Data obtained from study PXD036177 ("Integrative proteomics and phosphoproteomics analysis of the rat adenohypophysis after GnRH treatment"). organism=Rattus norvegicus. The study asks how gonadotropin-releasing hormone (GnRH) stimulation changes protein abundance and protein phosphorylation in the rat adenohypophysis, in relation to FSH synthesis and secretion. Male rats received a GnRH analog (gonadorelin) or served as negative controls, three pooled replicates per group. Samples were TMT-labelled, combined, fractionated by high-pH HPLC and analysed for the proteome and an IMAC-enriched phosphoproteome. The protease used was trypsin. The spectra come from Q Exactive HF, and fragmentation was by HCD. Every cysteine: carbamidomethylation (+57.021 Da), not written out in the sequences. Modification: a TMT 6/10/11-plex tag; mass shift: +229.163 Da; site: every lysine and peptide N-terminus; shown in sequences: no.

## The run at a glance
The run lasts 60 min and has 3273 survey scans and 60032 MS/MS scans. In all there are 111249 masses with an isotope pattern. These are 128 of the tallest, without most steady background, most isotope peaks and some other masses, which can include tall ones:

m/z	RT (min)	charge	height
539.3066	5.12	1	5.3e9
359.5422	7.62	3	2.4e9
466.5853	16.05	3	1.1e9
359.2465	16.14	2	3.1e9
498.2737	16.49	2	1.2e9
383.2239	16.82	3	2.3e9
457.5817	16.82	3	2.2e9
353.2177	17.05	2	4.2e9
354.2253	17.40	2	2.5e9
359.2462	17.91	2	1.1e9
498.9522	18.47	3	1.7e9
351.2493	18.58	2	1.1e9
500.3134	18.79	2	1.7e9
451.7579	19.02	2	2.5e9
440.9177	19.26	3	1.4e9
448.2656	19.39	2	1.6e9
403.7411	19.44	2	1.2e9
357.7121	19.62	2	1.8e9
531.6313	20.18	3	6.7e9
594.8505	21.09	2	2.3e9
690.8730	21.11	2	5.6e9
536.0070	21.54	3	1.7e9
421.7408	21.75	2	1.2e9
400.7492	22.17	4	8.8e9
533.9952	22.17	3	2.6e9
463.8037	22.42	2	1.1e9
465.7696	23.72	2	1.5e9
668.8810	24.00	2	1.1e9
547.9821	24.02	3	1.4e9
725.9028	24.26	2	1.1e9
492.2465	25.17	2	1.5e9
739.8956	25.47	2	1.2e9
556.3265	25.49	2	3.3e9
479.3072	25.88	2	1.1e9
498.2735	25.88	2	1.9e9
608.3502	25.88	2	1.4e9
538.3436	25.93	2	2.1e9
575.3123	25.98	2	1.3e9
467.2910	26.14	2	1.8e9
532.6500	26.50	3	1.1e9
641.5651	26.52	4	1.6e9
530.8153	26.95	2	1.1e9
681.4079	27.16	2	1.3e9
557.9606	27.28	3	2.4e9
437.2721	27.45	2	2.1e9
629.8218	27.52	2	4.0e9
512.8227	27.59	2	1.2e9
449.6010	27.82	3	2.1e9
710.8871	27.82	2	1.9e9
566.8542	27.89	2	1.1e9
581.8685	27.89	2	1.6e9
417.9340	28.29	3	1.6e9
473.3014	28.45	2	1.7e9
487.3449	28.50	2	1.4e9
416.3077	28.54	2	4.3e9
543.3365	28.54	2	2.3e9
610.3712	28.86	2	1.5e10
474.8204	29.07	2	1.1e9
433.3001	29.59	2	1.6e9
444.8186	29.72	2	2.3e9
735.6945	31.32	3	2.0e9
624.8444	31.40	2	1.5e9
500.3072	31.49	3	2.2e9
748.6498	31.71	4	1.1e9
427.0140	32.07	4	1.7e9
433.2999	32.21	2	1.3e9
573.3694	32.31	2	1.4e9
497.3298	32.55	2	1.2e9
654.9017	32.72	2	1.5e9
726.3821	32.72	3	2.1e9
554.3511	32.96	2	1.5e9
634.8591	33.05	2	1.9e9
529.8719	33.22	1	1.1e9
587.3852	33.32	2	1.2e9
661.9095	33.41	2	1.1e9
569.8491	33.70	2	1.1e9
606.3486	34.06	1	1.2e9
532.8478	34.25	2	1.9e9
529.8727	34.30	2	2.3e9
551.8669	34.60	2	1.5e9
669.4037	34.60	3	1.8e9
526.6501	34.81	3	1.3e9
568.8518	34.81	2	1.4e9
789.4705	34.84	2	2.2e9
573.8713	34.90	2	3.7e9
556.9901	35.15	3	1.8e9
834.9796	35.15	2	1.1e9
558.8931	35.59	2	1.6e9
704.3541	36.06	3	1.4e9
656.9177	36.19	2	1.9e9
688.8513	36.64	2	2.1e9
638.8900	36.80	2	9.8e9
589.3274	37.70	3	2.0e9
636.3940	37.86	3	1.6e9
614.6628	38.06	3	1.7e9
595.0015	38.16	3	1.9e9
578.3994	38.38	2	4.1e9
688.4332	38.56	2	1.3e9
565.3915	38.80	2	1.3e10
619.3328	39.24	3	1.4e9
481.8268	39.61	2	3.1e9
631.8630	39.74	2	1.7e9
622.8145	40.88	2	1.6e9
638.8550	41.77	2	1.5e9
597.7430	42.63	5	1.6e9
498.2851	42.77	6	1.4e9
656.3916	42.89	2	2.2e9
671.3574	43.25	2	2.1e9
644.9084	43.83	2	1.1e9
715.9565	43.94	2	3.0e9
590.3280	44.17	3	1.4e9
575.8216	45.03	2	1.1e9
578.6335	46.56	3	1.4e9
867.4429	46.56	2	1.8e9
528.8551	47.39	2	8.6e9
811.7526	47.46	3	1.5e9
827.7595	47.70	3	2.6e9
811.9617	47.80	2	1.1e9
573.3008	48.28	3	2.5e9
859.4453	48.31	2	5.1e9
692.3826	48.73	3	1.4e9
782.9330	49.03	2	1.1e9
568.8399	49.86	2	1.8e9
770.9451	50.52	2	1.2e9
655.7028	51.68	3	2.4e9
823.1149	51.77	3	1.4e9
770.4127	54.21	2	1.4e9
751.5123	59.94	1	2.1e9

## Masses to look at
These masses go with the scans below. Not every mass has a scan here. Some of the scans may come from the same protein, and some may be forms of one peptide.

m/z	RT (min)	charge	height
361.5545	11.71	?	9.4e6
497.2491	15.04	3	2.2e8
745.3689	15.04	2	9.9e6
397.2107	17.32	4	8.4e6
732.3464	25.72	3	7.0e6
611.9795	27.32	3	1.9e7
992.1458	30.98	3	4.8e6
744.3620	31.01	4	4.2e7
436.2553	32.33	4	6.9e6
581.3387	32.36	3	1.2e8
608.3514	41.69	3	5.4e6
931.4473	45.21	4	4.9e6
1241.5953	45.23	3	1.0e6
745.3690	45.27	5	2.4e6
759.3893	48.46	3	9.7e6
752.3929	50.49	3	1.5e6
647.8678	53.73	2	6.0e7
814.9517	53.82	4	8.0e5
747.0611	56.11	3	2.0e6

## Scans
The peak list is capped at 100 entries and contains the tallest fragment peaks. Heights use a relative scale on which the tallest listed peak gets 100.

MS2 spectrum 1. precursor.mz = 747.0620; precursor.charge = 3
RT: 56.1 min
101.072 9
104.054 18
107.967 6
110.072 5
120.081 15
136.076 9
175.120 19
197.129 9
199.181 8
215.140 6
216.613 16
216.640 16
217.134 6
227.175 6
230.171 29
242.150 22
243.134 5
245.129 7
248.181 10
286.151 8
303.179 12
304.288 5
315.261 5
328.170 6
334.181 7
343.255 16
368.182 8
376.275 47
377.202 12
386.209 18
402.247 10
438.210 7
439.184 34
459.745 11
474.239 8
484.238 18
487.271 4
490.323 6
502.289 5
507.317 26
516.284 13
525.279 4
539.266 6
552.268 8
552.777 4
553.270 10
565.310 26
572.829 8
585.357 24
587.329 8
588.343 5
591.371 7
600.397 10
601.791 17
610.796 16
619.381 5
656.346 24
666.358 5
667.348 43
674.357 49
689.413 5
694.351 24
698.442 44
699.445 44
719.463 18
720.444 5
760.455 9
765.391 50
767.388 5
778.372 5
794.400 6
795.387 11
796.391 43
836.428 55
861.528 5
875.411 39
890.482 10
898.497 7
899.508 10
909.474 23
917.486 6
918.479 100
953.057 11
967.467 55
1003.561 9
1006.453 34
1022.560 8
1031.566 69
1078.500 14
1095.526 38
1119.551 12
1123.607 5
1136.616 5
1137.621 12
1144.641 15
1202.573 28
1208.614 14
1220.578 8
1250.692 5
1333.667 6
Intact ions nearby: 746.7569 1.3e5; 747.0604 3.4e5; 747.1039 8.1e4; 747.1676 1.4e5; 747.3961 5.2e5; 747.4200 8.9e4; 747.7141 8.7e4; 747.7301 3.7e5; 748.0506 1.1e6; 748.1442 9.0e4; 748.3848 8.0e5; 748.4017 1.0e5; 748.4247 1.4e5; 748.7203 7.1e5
Interpretation: EDLSPFIIQMAAEYVQR, 99%
From: Nidogen 1 (Nid1, F1LM84)
Fragment ions: 101.072 immonium Q, 104.054 immonium M, 120.081 immonium F, 136.076 immonium Y, 175.120 y1, 199.181 int II-CO, 217.134 int PF-CO, 227.175 int II, 230.171 intact tag, 242.150 int IQ, 245.129 int PF, 286.151 y2-NH3, 303.179 y2, 402.247 y3, 474.239 b2, 484.238 y8++, 539.266 y9-H2O++, 565.310 y4, 587.329 b3, 656.346 b4-H2O, 674.357 b4, 694.351 y5, 765.391 y6, 836.428 y7, 890.482 a6, 918.479 b6, 967.467 y8, 1031.566 b7, 1078.500 y9-NH3, 1095.526 y9, 1144.641 b8, 1208.614 y10
Further peaks fit a co-eluting peptide: WSQEDMLTLLECMK, charge 3, m/z 748.05; its peaks: 376.275 y1, 507.317 y2, 667.348 y3, 796.391 y4, 875.411 b5, 909.474 y5, 1006.453 b6, 1022.560 y6, 1123.607 y7, 1220.578 b8, 1333.667 b9

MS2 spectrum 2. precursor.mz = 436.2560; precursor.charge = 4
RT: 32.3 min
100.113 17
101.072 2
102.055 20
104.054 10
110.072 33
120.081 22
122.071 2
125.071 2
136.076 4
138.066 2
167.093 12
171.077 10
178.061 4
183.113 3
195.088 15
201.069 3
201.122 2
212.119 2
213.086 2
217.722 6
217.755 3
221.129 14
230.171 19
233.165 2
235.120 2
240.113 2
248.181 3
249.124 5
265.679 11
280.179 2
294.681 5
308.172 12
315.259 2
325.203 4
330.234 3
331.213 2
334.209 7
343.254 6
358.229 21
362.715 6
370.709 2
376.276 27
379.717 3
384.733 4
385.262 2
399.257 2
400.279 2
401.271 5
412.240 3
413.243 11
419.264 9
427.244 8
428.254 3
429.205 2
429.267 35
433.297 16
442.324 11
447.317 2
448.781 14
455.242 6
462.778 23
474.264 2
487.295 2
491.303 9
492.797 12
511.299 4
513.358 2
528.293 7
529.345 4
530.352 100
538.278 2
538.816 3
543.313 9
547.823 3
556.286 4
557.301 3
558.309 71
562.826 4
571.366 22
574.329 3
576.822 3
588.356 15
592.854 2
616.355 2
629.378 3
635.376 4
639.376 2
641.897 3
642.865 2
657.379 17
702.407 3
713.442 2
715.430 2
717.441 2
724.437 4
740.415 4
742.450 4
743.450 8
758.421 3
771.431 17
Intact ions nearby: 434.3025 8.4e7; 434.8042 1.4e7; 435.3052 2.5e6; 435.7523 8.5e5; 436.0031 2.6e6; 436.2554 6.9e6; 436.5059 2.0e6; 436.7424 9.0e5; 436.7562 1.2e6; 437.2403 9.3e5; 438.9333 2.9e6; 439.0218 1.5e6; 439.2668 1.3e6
Interpretation: QAEVTFLGHPGK, 99%
From: Nidogen 1 (Nid1, F1LM84)
Fragment ions: 101.072 immonium Q, 102.055 immonium E, 110.072 immonium H, 120.081 immonium F, 167.093 int GH-CO, 183.113 int VT-H2O, 195.088 int GH, 201.122 int VT, 221.129 int TF-CO, 230.171 intact tag, 235.120 int HP, 249.124 int TF, 265.679 y3++, 308.172 int LGH, 330.234 a1, 334.209 y4++, 358.229 b1, 362.715 y5++, 376.276 y1, 401.271 a2, 412.240 b2-NH3, 419.264 y6++, 429.267 b2, 433.297 y2, 455.242 int FLGH, 492.797 y7++, 530.352 y3, 543.313 y8++, 558.309 b3, 592.854 y9++, 657.379 b4, 724.437 y5, 740.415 b5-H2O, 758.421 b5

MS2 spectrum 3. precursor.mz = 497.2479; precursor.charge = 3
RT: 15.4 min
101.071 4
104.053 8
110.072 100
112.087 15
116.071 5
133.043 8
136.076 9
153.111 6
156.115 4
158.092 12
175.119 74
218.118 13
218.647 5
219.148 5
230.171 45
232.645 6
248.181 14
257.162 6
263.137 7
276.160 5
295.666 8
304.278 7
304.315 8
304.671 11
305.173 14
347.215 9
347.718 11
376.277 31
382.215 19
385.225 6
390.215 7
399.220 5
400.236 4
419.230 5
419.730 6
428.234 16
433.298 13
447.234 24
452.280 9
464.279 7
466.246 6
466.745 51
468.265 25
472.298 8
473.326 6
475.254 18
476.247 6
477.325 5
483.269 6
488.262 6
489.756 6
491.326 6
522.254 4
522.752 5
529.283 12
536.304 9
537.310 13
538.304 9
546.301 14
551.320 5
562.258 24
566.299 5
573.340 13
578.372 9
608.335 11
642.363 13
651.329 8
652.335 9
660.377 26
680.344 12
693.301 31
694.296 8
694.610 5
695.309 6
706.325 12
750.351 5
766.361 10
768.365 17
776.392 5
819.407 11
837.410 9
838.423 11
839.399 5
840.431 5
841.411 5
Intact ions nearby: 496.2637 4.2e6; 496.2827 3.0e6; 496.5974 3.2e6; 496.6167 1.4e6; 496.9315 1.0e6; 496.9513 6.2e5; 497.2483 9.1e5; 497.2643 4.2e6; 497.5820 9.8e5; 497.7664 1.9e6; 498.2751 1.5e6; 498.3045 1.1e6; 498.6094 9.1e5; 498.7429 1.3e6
Interpretation: IETSHMDGTNR, 99%
From: Nidogen 1 (Nid1, F1LM84)
Fragment ions: 104.053 immonium M, 110.072 immonium H, 112.087 immonium R-NH3, 158.092 y1-NH3, 175.119 y1, 230.171 intact tag, 390.215 y3, 399.220 b5++, 447.234 y4, 472.298 b2, 522.254 b7++, 522.752 b7++ M+1, 562.258 y5, 573.340 b3, 642.363 b4-H2O, 660.377 b4, 693.301 y6

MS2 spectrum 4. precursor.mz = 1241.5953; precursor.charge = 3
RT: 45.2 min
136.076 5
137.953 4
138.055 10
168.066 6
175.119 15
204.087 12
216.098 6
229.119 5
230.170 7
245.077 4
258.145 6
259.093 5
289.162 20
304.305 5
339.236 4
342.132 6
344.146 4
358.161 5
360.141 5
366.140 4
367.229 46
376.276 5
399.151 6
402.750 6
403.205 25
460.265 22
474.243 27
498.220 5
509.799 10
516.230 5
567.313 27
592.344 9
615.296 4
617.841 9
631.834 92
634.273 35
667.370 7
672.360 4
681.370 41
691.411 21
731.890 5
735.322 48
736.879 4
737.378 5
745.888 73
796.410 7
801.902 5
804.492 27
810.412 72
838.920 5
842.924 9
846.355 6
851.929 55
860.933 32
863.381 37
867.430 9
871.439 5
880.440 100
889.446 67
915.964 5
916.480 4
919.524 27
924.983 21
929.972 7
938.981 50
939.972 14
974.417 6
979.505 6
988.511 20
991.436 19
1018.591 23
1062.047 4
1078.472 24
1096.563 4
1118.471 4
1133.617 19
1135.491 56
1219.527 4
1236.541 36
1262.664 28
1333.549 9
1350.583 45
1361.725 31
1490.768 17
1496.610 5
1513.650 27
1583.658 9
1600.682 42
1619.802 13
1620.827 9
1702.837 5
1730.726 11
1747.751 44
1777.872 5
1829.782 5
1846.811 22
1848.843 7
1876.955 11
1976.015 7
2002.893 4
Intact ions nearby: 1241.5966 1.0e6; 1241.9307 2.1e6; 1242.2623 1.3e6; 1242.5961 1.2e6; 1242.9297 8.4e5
Interpretation: HPQVIDVDEVEETGVVFSYNTGSQQTCANNR, 99%
From: Nidogen 1 (Nid1, F1LM84)
Fragment ions: 136.076 immonium Y, 175.119 y1, 216.098 int NT, 229.119 int ID, 230.170 intact tag, 245.077 int DE, 258.145 int TGV, 259.093 int EE, 289.162 y2, 339.236 a1, 342.132 int EET-H2O, 344.146 int VDE, 358.161 int EVE, 360.141 int EET, 367.229 b1, 402.750 b5++, 403.205 y3, 460.265 b6++, 474.243 y4, 509.799 b7++, 567.313 b8++, 592.344 b3, 631.834 b9++, 634.273 y5, 672.360 b10-H2O++, 681.370 b10++, 691.411 b4, 735.322 y6, 736.879 b11-H2O++, 737.378 b11-NH3++, 745.888 b11++, 801.902 b12-NH3++, 804.492 b5, 810.412 b12++, 846.355 y7-NH3, 851.929 b13-H2O++, 860.933 b13++, 863.381 y7, 880.440 b14-H2O++, 889.446 b14++, 919.524 b6, 929.972 b15-H2O++, 938.981 b15++, 974.417 y8-NH3, 979.505 b16-H2O++, 988.511 b16++, 991.436 y8, 1018.591 b7, 1062.047 b17++, 1078.472 y9, 1096.563 b18-H2O++, 1118.471 y10-NH3, 1133.617 b8, 1135.491 y10, 1236.541 y11, 1262.664 b9, 1333.549 y12-NH3, 1350.583 y12, 1361.725 b10, 1490.768 b11, 1496.610 y13-NH3, 1513.650 y13, 1583.658 y14-NH3, 1600.682 y14, 1619.802 b12, 1702.837 b13-H2O, 1730.726 y15-NH3, 1747.751 y15, 1777.872 b14, 1829.782 y16-NH3, 1846.811 y16, 1876.955 b15, 1976.015 b16, 2002.893 y18

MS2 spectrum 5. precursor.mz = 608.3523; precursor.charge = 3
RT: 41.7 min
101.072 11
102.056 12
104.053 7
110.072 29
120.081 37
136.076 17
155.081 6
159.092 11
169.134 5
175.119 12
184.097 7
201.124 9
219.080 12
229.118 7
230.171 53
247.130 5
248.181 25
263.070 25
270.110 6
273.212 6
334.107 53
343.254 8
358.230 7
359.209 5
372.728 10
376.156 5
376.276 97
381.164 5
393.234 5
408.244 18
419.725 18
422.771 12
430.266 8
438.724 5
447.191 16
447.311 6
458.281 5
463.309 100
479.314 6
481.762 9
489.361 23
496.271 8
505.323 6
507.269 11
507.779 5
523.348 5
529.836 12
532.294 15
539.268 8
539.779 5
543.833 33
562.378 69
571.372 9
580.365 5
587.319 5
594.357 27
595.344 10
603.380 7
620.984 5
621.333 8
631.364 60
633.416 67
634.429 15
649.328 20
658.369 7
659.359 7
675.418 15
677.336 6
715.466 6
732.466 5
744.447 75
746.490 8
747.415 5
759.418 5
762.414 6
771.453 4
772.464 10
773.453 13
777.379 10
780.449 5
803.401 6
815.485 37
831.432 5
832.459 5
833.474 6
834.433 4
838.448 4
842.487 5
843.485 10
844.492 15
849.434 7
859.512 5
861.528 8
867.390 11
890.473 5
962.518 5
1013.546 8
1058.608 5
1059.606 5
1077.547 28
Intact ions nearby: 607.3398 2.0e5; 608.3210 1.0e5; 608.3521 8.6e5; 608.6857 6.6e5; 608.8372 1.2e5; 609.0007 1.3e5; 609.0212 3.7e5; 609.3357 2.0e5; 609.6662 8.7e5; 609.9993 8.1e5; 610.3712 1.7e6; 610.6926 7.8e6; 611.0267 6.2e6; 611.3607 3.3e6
Interpretation: TNSVIAM(ox)DLAVSK, 99%
From: Nidogen 1 (Nid1, F1LM84)
Fragment ions: 104.053 immonium M, 230.171 intact tag, 334.107 int AM(ox)D, 376.156 int M(ox)DL, 376.276 y1, 447.191 int IAM(ox)D, 463.309 y2, 496.271 y7-NH3++, 532.294 b3, 562.378 y3, 631.364 b4, 633.416 y4, 744.447 b5, 815.485 b6, 844.492 y6-NH3, 861.528 y6, 962.518 b7, 1013.546 b8-CH4SO, 1077.547 b8

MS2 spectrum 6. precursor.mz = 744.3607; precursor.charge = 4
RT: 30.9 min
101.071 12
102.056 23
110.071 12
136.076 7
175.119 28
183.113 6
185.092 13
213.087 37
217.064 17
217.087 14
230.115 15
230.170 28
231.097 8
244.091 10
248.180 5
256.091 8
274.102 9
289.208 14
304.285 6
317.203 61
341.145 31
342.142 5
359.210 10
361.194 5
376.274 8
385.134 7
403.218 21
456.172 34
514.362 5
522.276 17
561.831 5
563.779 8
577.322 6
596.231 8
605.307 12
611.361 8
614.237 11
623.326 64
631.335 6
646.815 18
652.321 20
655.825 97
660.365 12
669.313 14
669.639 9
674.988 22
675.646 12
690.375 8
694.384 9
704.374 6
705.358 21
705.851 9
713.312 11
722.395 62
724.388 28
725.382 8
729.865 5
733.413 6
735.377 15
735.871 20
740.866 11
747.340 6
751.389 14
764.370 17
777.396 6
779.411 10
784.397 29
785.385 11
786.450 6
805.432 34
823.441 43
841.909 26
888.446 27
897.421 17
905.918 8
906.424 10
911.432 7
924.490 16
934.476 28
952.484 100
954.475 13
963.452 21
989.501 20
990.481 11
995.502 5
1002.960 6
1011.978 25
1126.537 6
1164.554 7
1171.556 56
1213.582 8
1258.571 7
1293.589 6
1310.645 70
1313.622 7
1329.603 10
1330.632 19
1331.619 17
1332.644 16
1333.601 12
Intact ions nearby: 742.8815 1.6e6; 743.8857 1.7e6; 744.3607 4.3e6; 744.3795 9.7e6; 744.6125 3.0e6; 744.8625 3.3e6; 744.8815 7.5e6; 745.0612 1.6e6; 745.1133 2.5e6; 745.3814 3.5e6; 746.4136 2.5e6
Interpretation: EYTVTEPDQDSAVPSHTHVYQWR, 99%
From: Nidogen 1 (Nid1, F1LM84)
Fragment ions: 101.071 immonium Q, 102.056 immonium E, 110.071 immonium H, 136.076 immonium Y, 175.119 y1, 185.092 int PS, 213.087 int PD, 230.170 intact tag, 231.097 int TE, 244.091 int DQ, 256.091 int DSA-H2O, 274.102 int DSA, 341.145 int PDQ, 359.210 b1, 361.194 y2, 456.172 int PDQD, 522.276 b2, 563.779 y8++, 605.307 b3-H2O, 623.326 b3, 646.815 y10-H2O++, 652.321 y4, 655.825 y10++, 674.988 y17+++, 704.374 b4-H2O, 705.358 y11++, 722.395 b4, 740.866 y12++, 751.389 y5, 784.397 y13++, 805.432 b5-H2O, 823.441 b5, 841.909 y14++, 888.446 y6, 897.421 y15-NH3++, 905.918 y15++, 906.424 y15++ M+1, 924.490 a6, 934.476 b6-H2O, 952.484 b6, 963.452 y16++, 989.501 y7, 1002.960 y17-H2O++, 1011.978 y17++, 1126.537 y8, 1164.554 b8, 1213.582 y9, 1293.589 y10-NH3, 1310.645 y10

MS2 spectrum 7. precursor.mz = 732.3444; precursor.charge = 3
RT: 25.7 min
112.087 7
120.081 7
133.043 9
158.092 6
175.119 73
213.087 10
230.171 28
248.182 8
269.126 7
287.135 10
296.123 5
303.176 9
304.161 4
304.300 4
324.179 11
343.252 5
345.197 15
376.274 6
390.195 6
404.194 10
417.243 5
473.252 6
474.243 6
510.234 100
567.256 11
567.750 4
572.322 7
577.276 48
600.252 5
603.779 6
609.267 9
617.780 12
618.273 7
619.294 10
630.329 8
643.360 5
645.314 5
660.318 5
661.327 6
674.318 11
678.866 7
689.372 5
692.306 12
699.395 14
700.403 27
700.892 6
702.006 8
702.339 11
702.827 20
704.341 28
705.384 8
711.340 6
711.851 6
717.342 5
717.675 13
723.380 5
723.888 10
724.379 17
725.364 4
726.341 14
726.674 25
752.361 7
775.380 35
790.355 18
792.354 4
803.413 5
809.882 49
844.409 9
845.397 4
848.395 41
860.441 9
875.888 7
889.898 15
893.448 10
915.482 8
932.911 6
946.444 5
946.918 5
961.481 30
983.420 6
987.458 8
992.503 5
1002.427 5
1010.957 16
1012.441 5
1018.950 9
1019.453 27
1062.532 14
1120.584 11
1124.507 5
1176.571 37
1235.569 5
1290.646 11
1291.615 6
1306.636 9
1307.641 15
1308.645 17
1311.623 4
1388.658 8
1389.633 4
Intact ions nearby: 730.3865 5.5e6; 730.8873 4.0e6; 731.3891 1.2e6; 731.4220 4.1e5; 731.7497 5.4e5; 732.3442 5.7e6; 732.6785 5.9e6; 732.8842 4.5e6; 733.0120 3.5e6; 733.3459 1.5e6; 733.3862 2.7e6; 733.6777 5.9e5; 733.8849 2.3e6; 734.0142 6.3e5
Interpretation: TCRCPDNTLGVDCIER, 99%
From: Nidogen 1 (Nid1, F1LM84)
Fragment ions: 112.087 immonium R-NH3, 133.043 immonium C(cam), 158.092 y1-NH3, 175.119 y1, 213.087 int PD, 230.171 intact tag, 287.135 y2-NH3, 304.161 y2, 324.179 b3++, 404.194 b4++, 417.243 y3, 510.234 b6++, 567.256 b7++, 577.276 y4, 609.267 b8-NH3++, 617.780 b8++, 630.329 b3-NH3, 674.318 b9++, 692.306 y5, 702.827 b10++, 726.341 parent-H2O+++, 726.674 parent-NH3+++, 752.361 b11++, 790.355 b4-NH3, 809.882 b12++, 848.395 y7, 889.898 b13++, 932.911 y15++, 946.444 b14++, 961.481 y8, 1002.427 b6-NH3, 1010.957 b15++, 1019.453 b6, 1062.532 y9, 1176.571 y10, 1388.658 y12
Further peaks fit a co-eluting peptide: DQVANSAFVER, charge 2, m/z 732.89; its peaks: 572.322 b3, 643.360 b4, 893.448 y8, 1120.584 y10

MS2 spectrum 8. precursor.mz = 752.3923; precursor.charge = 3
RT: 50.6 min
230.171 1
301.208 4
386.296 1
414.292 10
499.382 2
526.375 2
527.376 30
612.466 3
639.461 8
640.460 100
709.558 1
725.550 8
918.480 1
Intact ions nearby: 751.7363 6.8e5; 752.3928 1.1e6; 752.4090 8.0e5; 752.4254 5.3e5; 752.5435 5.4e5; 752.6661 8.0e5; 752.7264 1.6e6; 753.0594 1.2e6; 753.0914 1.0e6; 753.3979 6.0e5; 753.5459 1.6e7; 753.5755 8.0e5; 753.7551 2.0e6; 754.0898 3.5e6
Interpretation: EDLSPFIIQM(ox)AAEYVQR, 60%
From: Nidogen 1 (Nid1, F1LM84), if the peptide is right
Fragment ions: 230.171 intact tag, 918.480 b6

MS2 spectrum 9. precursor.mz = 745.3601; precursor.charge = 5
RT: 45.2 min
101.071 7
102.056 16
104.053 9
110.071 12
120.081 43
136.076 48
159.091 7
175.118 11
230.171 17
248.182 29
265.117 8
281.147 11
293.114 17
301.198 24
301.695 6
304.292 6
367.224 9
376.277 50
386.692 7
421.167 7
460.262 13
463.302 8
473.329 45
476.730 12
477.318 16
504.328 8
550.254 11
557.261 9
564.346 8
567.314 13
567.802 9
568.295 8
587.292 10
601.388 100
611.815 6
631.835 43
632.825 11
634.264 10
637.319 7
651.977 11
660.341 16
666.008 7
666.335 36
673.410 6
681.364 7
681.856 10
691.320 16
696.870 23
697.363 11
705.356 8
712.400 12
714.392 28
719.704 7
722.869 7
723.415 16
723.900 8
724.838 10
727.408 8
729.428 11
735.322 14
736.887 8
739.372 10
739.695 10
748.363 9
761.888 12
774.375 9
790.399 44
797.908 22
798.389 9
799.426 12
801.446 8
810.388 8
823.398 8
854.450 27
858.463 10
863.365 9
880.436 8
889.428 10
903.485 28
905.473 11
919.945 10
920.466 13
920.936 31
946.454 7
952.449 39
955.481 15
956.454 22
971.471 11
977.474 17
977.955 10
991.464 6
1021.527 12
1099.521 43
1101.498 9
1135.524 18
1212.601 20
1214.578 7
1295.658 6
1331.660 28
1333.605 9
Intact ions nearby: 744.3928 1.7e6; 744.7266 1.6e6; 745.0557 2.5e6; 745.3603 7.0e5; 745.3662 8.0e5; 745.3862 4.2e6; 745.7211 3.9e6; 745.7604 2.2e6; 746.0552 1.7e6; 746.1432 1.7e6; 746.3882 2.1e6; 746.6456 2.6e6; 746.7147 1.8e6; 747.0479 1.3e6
Same neutral mass as scan 4, at another charge and at about the same time. Recurring here: that scan's b8++, b9++, b10++, b14++, y1, y5, y6 and y7.
Interpretation: HPQVIDVDEVEETGVVFSYNTGSQQTCANNR, 90%
From: Nidogen 1 (Nid1, F1LM84)
Fragment ions: 101.071 immonium Q, 102.056 immonium E, 110.071 immonium H, 120.081 immonium F, 136.076 immonium Y, 175.118 y1, 230.171 intact tag, 367.224 b1, 460.262 b6++, 564.346 a3, 567.314 b8++, 631.835 b9++, 634.264 y5, 673.410 b4-H2O, 681.364 b10++, 735.322 y6, 736.887 b11-H2O++, 863.365 y7, 880.436 b14-H2O++, 889.428 b14++

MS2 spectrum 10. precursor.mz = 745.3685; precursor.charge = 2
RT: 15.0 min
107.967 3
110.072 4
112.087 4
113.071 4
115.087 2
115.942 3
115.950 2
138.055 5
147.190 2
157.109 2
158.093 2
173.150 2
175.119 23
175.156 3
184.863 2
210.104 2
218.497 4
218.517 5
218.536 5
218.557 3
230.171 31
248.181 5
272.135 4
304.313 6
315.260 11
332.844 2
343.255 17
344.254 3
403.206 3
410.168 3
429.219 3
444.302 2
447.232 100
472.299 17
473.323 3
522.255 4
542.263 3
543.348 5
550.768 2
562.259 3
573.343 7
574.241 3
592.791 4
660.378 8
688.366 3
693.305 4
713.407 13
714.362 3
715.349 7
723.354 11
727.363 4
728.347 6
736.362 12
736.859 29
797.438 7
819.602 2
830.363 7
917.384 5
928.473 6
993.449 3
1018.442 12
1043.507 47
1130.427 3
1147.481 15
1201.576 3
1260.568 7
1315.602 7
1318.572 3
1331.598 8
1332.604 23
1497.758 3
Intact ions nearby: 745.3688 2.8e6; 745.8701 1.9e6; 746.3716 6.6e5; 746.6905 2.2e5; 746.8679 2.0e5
Same neutral mass as scan 3, at another charge and at about the same time. The peaks in common include scan 3's b2, b3, b4, b7++, y1, y4, y5 and y6.
Interpretation: IETSHMDGTNR, 99%
From: Nidogen 1 (Nid1, F1LM84)
Fragment ions: 110.072 immonium H, 112.087 immonium R-NH3, 157.109 y1-H2O, 158.093 y1-NH3, 175.119 y1, 230.171 intact tag, 272.135 y2-NH3, 315.260 a1, 343.255 b1, 429.219 y4-H2O, 444.302 a2, 447.232 y4, 472.299 b2, 522.255 b7++, 550.768 b8++, 562.259 y5, 573.343 b3, 574.241 y10++, 660.378 b4, 693.305 y6, 736.362 parent-H2O++, 736.859 parent-NH3++, 797.438 b5, 830.363 y7, 917.384 y8, 928.473 b6, 1018.442 y9, 1043.507 b7, 1147.481 y10, 1201.576 b9

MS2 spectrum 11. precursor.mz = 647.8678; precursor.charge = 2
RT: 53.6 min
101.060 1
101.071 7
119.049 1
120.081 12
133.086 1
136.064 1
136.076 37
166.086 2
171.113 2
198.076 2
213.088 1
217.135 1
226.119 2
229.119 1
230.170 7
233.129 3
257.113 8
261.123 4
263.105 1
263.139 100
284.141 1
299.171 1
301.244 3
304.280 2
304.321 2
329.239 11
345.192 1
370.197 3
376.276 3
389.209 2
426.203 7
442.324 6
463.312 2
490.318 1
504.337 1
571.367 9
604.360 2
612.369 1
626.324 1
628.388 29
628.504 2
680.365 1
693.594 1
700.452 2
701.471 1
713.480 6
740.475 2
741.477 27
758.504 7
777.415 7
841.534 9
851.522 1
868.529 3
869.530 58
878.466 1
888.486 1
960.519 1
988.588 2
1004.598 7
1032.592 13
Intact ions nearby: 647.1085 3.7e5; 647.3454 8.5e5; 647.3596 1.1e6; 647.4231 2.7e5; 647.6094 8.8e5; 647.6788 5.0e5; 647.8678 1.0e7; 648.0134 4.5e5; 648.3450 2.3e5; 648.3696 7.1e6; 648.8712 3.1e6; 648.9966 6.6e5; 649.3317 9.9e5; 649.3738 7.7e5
Interpretation: VLEGLQYPF, 99%
From: Nidogen 1 (Nid1, F1LM84)
Fragment ions: 101.071 immonium Q, 120.081 immonium F, 136.076 immonium Y, 166.086 y1, 171.113 int GL, 230.170 intact tag, 233.129 int YP-CO, 261.123 int YP, 263.139 y2, 299.171 int GLQ, 301.244 a1, 329.239 b1, 426.203 y3, 442.324 b2, 571.367 b3, 628.388 b4, 713.480 a5, 741.477 b5, 841.534 a6, 851.522 b6-H2O, 869.530 b6, 1004.598 a7, 1032.592 b7

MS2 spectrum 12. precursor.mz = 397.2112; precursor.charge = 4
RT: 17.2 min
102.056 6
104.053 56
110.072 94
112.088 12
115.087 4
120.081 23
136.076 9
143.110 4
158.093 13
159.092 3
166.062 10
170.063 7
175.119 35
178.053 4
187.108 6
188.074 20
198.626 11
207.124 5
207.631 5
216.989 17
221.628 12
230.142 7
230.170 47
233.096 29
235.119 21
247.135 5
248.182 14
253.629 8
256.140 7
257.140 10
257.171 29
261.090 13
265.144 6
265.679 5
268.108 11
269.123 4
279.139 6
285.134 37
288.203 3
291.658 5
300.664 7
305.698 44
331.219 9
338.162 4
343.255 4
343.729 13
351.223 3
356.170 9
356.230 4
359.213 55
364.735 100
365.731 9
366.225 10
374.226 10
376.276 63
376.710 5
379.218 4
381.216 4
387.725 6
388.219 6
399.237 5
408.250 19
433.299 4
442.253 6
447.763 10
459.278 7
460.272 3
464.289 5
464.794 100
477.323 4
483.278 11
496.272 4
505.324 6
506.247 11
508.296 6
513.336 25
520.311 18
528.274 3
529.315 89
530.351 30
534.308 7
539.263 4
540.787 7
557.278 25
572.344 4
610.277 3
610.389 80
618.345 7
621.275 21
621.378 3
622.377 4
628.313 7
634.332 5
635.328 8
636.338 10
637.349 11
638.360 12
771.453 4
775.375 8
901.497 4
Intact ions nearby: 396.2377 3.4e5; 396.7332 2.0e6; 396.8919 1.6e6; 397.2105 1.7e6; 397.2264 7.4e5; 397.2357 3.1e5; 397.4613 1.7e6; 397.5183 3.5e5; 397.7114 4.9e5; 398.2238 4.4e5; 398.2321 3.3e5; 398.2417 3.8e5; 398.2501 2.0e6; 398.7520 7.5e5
Interpretation: EM(ox)DAFHPHK, 99%
From: Nidogen 1 (Nid1, F1LM84)
Fragment ions: 102.056 immonium E, 104.053 immonium M, 110.072 immonium H, 120.081 immonium F, 230.170 intact tag, 257.171 y2++, 305.698 y3++, 331.219 a1, 356.170 int AFH, 359.213 b1, 374.226 y4++, 376.276 y1, 442.253 b2-CH4SO, 447.763 y5++, 483.278 y6++, 506.247 b2, 513.336 y2, 540.787 y7++, 557.278 b3-CH4SO, 610.389 y3, 621.275 b3, 628.313 b4-CH4SO

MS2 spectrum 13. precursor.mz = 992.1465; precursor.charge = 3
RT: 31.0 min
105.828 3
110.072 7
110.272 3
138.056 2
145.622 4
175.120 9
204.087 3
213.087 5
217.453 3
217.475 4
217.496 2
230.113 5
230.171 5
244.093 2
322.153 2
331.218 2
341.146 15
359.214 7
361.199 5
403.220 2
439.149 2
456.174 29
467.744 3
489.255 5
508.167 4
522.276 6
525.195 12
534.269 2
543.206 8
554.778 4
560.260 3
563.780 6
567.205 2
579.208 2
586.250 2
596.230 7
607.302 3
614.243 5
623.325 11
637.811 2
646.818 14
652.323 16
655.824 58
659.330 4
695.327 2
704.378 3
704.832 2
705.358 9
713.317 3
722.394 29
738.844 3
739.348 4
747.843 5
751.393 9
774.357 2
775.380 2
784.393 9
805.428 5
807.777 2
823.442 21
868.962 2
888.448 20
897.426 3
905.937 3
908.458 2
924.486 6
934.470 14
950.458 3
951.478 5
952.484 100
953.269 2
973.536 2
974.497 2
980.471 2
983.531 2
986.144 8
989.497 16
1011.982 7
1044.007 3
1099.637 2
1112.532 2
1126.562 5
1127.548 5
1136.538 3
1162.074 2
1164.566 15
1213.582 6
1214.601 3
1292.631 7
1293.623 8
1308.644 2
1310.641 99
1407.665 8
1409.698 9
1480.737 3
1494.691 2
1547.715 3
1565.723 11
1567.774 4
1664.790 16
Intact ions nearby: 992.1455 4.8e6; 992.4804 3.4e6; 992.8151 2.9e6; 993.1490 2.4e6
Same neutral mass as scan 6, at another charge and at about the same time. Shared peaks include that scan's y8++, y9, y10, y10++, y11++, y13++, y15++ and y17++.
Interpretation: EYTVTEPDQDSAVPSHTHVYQWR, 99%
From: Nidogen 1 (Nid1, F1LM84)
Fragment ions: 110.072 immonium H, 175.120 y1, 213.087 int PD, 230.171 intact tag, 244.093 int DQ, 322.153 int PSH, 331.218 a1, 341.146 int PDQ, 359.214 b1, 361.199 y2, 456.174 int PDQD, 489.255 y3, 522.276 b2, 543.206 int PDQDS, 554.778 y8-H2O++, 560.260 int PSHTH, 563.780 y8++, 607.302 y9++, 614.243 int PDQDSA, 623.325 b3, 646.818 y10-H2O++, 652.323 y4, 655.824 y10++, 659.330 int PSHTHV, 704.378 b4-H2O, 705.358 y11++, 722.394 b4, 751.393 y5, 775.380 y13-H2O++, 784.393 y13++, 805.428 b5-H2O, 823.442 b5, 888.448 y6, 897.426 y15-NH3++, 905.937 y15++, 924.486 a6, 934.470 b6-H2O, 952.484 b6, 986.144 parent-H2O+++, 989.497 y7, 1011.982 y17++, 1044.007 b17++, 1112.532 b18++, 1126.562 y8, 1164.566 b8, 1213.582 y9, 1292.631 b9, 1293.623 y10-NH3, 1310.641 y10, 1407.665 b10, 1409.698 y11, 1480.737 y12, 1494.691 b11, 1547.715 b12-H2O, 1565.723 b12, 1567.774 y13, 1664.790 b13

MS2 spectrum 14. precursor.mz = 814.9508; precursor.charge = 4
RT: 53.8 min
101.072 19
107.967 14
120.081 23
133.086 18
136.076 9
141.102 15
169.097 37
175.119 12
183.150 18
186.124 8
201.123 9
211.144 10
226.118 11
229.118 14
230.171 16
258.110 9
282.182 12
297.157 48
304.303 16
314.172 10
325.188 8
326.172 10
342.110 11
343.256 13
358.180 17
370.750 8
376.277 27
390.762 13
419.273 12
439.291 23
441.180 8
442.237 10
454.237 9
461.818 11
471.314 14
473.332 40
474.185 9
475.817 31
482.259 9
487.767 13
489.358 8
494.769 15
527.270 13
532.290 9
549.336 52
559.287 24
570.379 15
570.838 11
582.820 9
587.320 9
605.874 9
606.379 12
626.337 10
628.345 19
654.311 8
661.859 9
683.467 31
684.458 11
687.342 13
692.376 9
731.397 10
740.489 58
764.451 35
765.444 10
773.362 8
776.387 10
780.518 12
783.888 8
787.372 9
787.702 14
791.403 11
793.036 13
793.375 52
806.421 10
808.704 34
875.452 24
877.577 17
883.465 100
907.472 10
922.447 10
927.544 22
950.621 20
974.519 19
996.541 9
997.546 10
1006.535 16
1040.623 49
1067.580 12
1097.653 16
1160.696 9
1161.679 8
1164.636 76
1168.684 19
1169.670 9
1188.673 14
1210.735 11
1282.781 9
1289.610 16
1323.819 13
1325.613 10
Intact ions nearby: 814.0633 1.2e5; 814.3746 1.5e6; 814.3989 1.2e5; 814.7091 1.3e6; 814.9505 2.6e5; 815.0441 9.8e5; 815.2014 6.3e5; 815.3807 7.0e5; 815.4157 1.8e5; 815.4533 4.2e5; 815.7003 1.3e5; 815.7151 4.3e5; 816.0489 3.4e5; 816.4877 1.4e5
Interpretation: IINLGPIM(ox)LISEEQPAQPALPVQPEGTR, 99%
From: Type 2 phosphatidylinositol 4,5-bisphosphate 4-phosphatase (Pip4p2, Q4V888)
Fragment ions: 101.072 immonium Q, 175.119 y1, 230.171 intact tag, 282.182 int PAL, 297.157 int QPA, 325.188 int PVQ, 343.256 b1, 358.180 int PIM(ox), 442.237 y8++, 474.185 int SEEQ, 559.287 y5, 570.379 b3, 582.820 y11++, 683.467 b4, 687.342 y6, 740.489 b5, 883.465 y8, 950.621 b7, 996.541 y9, 997.546 y9 M+1, 1067.580 y10, 1097.653 b8, 1164.636 y11, 1210.735 b9, 1323.819 b10

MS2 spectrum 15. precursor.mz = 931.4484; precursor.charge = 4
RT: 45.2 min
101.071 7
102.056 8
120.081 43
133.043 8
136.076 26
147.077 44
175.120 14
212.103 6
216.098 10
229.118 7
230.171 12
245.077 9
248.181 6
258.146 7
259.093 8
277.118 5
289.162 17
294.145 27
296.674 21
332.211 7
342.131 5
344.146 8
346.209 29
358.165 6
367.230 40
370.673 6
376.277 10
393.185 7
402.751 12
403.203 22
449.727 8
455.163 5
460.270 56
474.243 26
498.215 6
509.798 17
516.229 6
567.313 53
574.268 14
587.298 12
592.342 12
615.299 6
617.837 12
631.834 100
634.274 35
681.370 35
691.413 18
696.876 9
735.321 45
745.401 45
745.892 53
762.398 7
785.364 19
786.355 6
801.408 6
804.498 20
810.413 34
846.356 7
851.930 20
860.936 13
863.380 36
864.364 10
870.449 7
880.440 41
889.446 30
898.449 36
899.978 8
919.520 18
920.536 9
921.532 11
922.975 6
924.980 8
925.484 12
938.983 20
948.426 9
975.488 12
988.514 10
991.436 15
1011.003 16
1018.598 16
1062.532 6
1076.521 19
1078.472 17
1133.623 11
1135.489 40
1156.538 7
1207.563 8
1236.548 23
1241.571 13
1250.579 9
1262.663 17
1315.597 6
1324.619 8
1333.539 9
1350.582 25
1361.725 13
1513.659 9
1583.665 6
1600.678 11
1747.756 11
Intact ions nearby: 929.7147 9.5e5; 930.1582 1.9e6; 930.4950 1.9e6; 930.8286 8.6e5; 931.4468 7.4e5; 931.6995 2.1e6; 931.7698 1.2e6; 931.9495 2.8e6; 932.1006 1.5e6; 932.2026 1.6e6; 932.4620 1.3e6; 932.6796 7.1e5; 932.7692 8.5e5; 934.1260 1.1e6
Same neutral mass as scan 9, at another charge and at about the same time. Shared peaks include scan 9's b8++, b9++, b10++, b14++, y1, y5, y6 and y7.
Interpretation: HPQVIDVDEVEETGVVFSYNTGSQQTCANNR, 99%
From: Nidogen 1 (Nid1, F1LM84)
Fragment ions: 101.071 immonium Q, 102.056 immonium E, 120.081 immonium F, 133.043 immonium C(cam), 136.076 immonium Y, 175.120 y1, 216.098 int NT, 229.118 int ID, 230.171 intact tag, 245.077 int DE, 258.146 int TGV, 259.093 int EE, 289.162 y2, 296.674 b3++, 344.146 int VDE, 346.209 b4++, 367.230 b1, 402.751 b5++, 403.203 y3, 460.270 b6++, 474.243 y4, 509.798 b7++, 567.313 b8++, 592.342 b3, 631.834 b9++, 634.274 y5, 681.370 b10++, 691.413 b4, 735.321 y6, 745.892 b11++, 801.408 b12-H2O++, 804.498 b5, 810.413 b12++, 846.356 y7-NH3, 851.930 b13-H2O++, 860.936 b13++, 863.380 y7, 880.440 b14-H2O++, 889.446 b14++, 919.520 b6, 938.983 b15++, 988.514 b16++, 991.436 y8, 1018.598 b7, 1078.472 y9, 1133.623 b8, 1135.489 y10, 1236.548 y11, 1262.663 b9, 1350.582 y12, 1361.725 b10, 1513.659 y13, 1583.665 y14-NH3, 1600.678 y14, 1747.756 y15

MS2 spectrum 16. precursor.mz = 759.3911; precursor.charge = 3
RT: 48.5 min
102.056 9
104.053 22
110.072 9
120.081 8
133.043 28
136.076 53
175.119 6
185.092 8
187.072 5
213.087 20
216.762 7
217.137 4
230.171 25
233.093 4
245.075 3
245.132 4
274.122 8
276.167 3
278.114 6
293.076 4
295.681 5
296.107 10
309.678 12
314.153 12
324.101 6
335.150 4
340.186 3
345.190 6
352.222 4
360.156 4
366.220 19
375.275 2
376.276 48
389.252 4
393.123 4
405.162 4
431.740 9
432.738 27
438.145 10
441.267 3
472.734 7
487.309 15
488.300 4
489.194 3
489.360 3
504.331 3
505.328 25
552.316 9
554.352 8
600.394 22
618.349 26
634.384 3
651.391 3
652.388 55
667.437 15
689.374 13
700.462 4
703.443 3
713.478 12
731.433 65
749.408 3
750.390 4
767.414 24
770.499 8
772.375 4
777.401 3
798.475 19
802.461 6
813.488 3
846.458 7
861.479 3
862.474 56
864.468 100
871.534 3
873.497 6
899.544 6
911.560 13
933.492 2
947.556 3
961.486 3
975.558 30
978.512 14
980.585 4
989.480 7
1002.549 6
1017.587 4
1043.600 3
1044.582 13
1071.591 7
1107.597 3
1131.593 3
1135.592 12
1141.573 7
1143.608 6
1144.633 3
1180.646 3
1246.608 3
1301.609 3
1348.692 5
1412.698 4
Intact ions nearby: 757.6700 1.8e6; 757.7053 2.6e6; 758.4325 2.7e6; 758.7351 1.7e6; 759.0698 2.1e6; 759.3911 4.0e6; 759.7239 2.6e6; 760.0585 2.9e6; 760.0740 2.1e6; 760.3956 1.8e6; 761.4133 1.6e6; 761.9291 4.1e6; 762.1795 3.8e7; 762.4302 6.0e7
Interpretation: M(ox)QLIMLCYNPDFEK, 99%
From: Glutathione S-transferase Mu 1 (Gstm1, P04905)
Fragment ions: 102.056 immonium E, 104.053 immonium M, 120.081 immonium F, 133.043 immonium C(cam), 136.076 immonium Y, 185.092 int PD-CO, 213.087 int PD, 217.137 int IM-CO, 230.171 intact tag, 245.132 int IM, 274.122 int LC, 278.114 int YN, 296.107 int CY-CO, 324.101 int CY, 360.156 int PDF, 376.276 y1, 405.162 int MLC, 432.738 y5++, 438.145 int CYN, 441.267 b2-CH4SO, 487.309 y2-H2O, 554.352 b3-CH4SO, 618.349 b3, 652.388 y3, 667.437 b4-CH4SO, 703.443 a4, 731.433 b4, 749.408 y4-H2O, 750.390 y4-NH3, 767.414 y4, 798.475 b5-CH4SO, 846.458 y5-H2O, 862.474 b5, 864.468 y5, 911.560 b6-CH4SO, 961.486 y6-NH3, 975.558 b6, 978.512 y6, 1071.591 b7-CH4SO, 1107.597 a7, 1135.592 b7, 1141.573 y7, 1301.609 y8, 1348.692 b9-CH4SO, 1412.698 b9

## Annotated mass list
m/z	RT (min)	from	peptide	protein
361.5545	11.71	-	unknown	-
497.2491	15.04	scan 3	IETSHMDGTNR	Nid1
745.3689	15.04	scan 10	IETSHMDGTNR	Nid1
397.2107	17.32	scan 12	EM(ox)DAFHPHK	Nid1
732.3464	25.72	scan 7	TCRCPDNTLGVDCIER	Nid1
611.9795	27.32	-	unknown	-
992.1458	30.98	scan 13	EYTVTEPDQDSAVPSHTHVYQWR	Nid1
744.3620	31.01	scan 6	EYTVTEPDQDSAVPSHTHVYQWR	Nid1
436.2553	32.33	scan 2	QAEVTFLGHPGK	Nid1
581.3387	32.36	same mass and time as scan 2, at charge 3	QAEVTFLGHPGK	Nid1
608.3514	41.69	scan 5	TNSVIAM(ox)DLAVSK	Nid1
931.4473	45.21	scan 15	HPQVIDVDEVEETGVVFSYNTGSQQTCANNR	Nid1
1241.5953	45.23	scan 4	HPQVIDVDEVEETGVVFSYNTGSQQTCANNR	Nid1
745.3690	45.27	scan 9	HPQVIDVDEVEETGVVFSYNTGSQQTCANNR	Nid1
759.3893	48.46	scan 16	M(ox)QLIMLCYNPDFEK	Gstm1
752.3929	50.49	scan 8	EDLSPFIIQM(ox)AAEYVQR (uncertain)	Nid1, if the peptide is right
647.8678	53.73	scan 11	VLEGLQYPF	Nid1
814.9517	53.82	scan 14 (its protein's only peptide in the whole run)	IINLGPIM(ox)LISEEQPAQPALPVQPEGTR	Pip4p2 (rests on one peptide)
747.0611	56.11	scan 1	EDLSPFIIQMAAEYVQR	Nid1

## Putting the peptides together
- Scans 1, 2, 3, 4, 5, 6, 7, 9, 10, 11, 12, 13 and 15: 9 peptides of Nidogen 1 (Nid1, F1LM84). These scans cover residues 124-140, 363-393, 518-529, 587-609, 1089-1099, 1145-1153, 1169-1190 and 1230-1245 of its 1246 residues. Scan 8 may belong here too.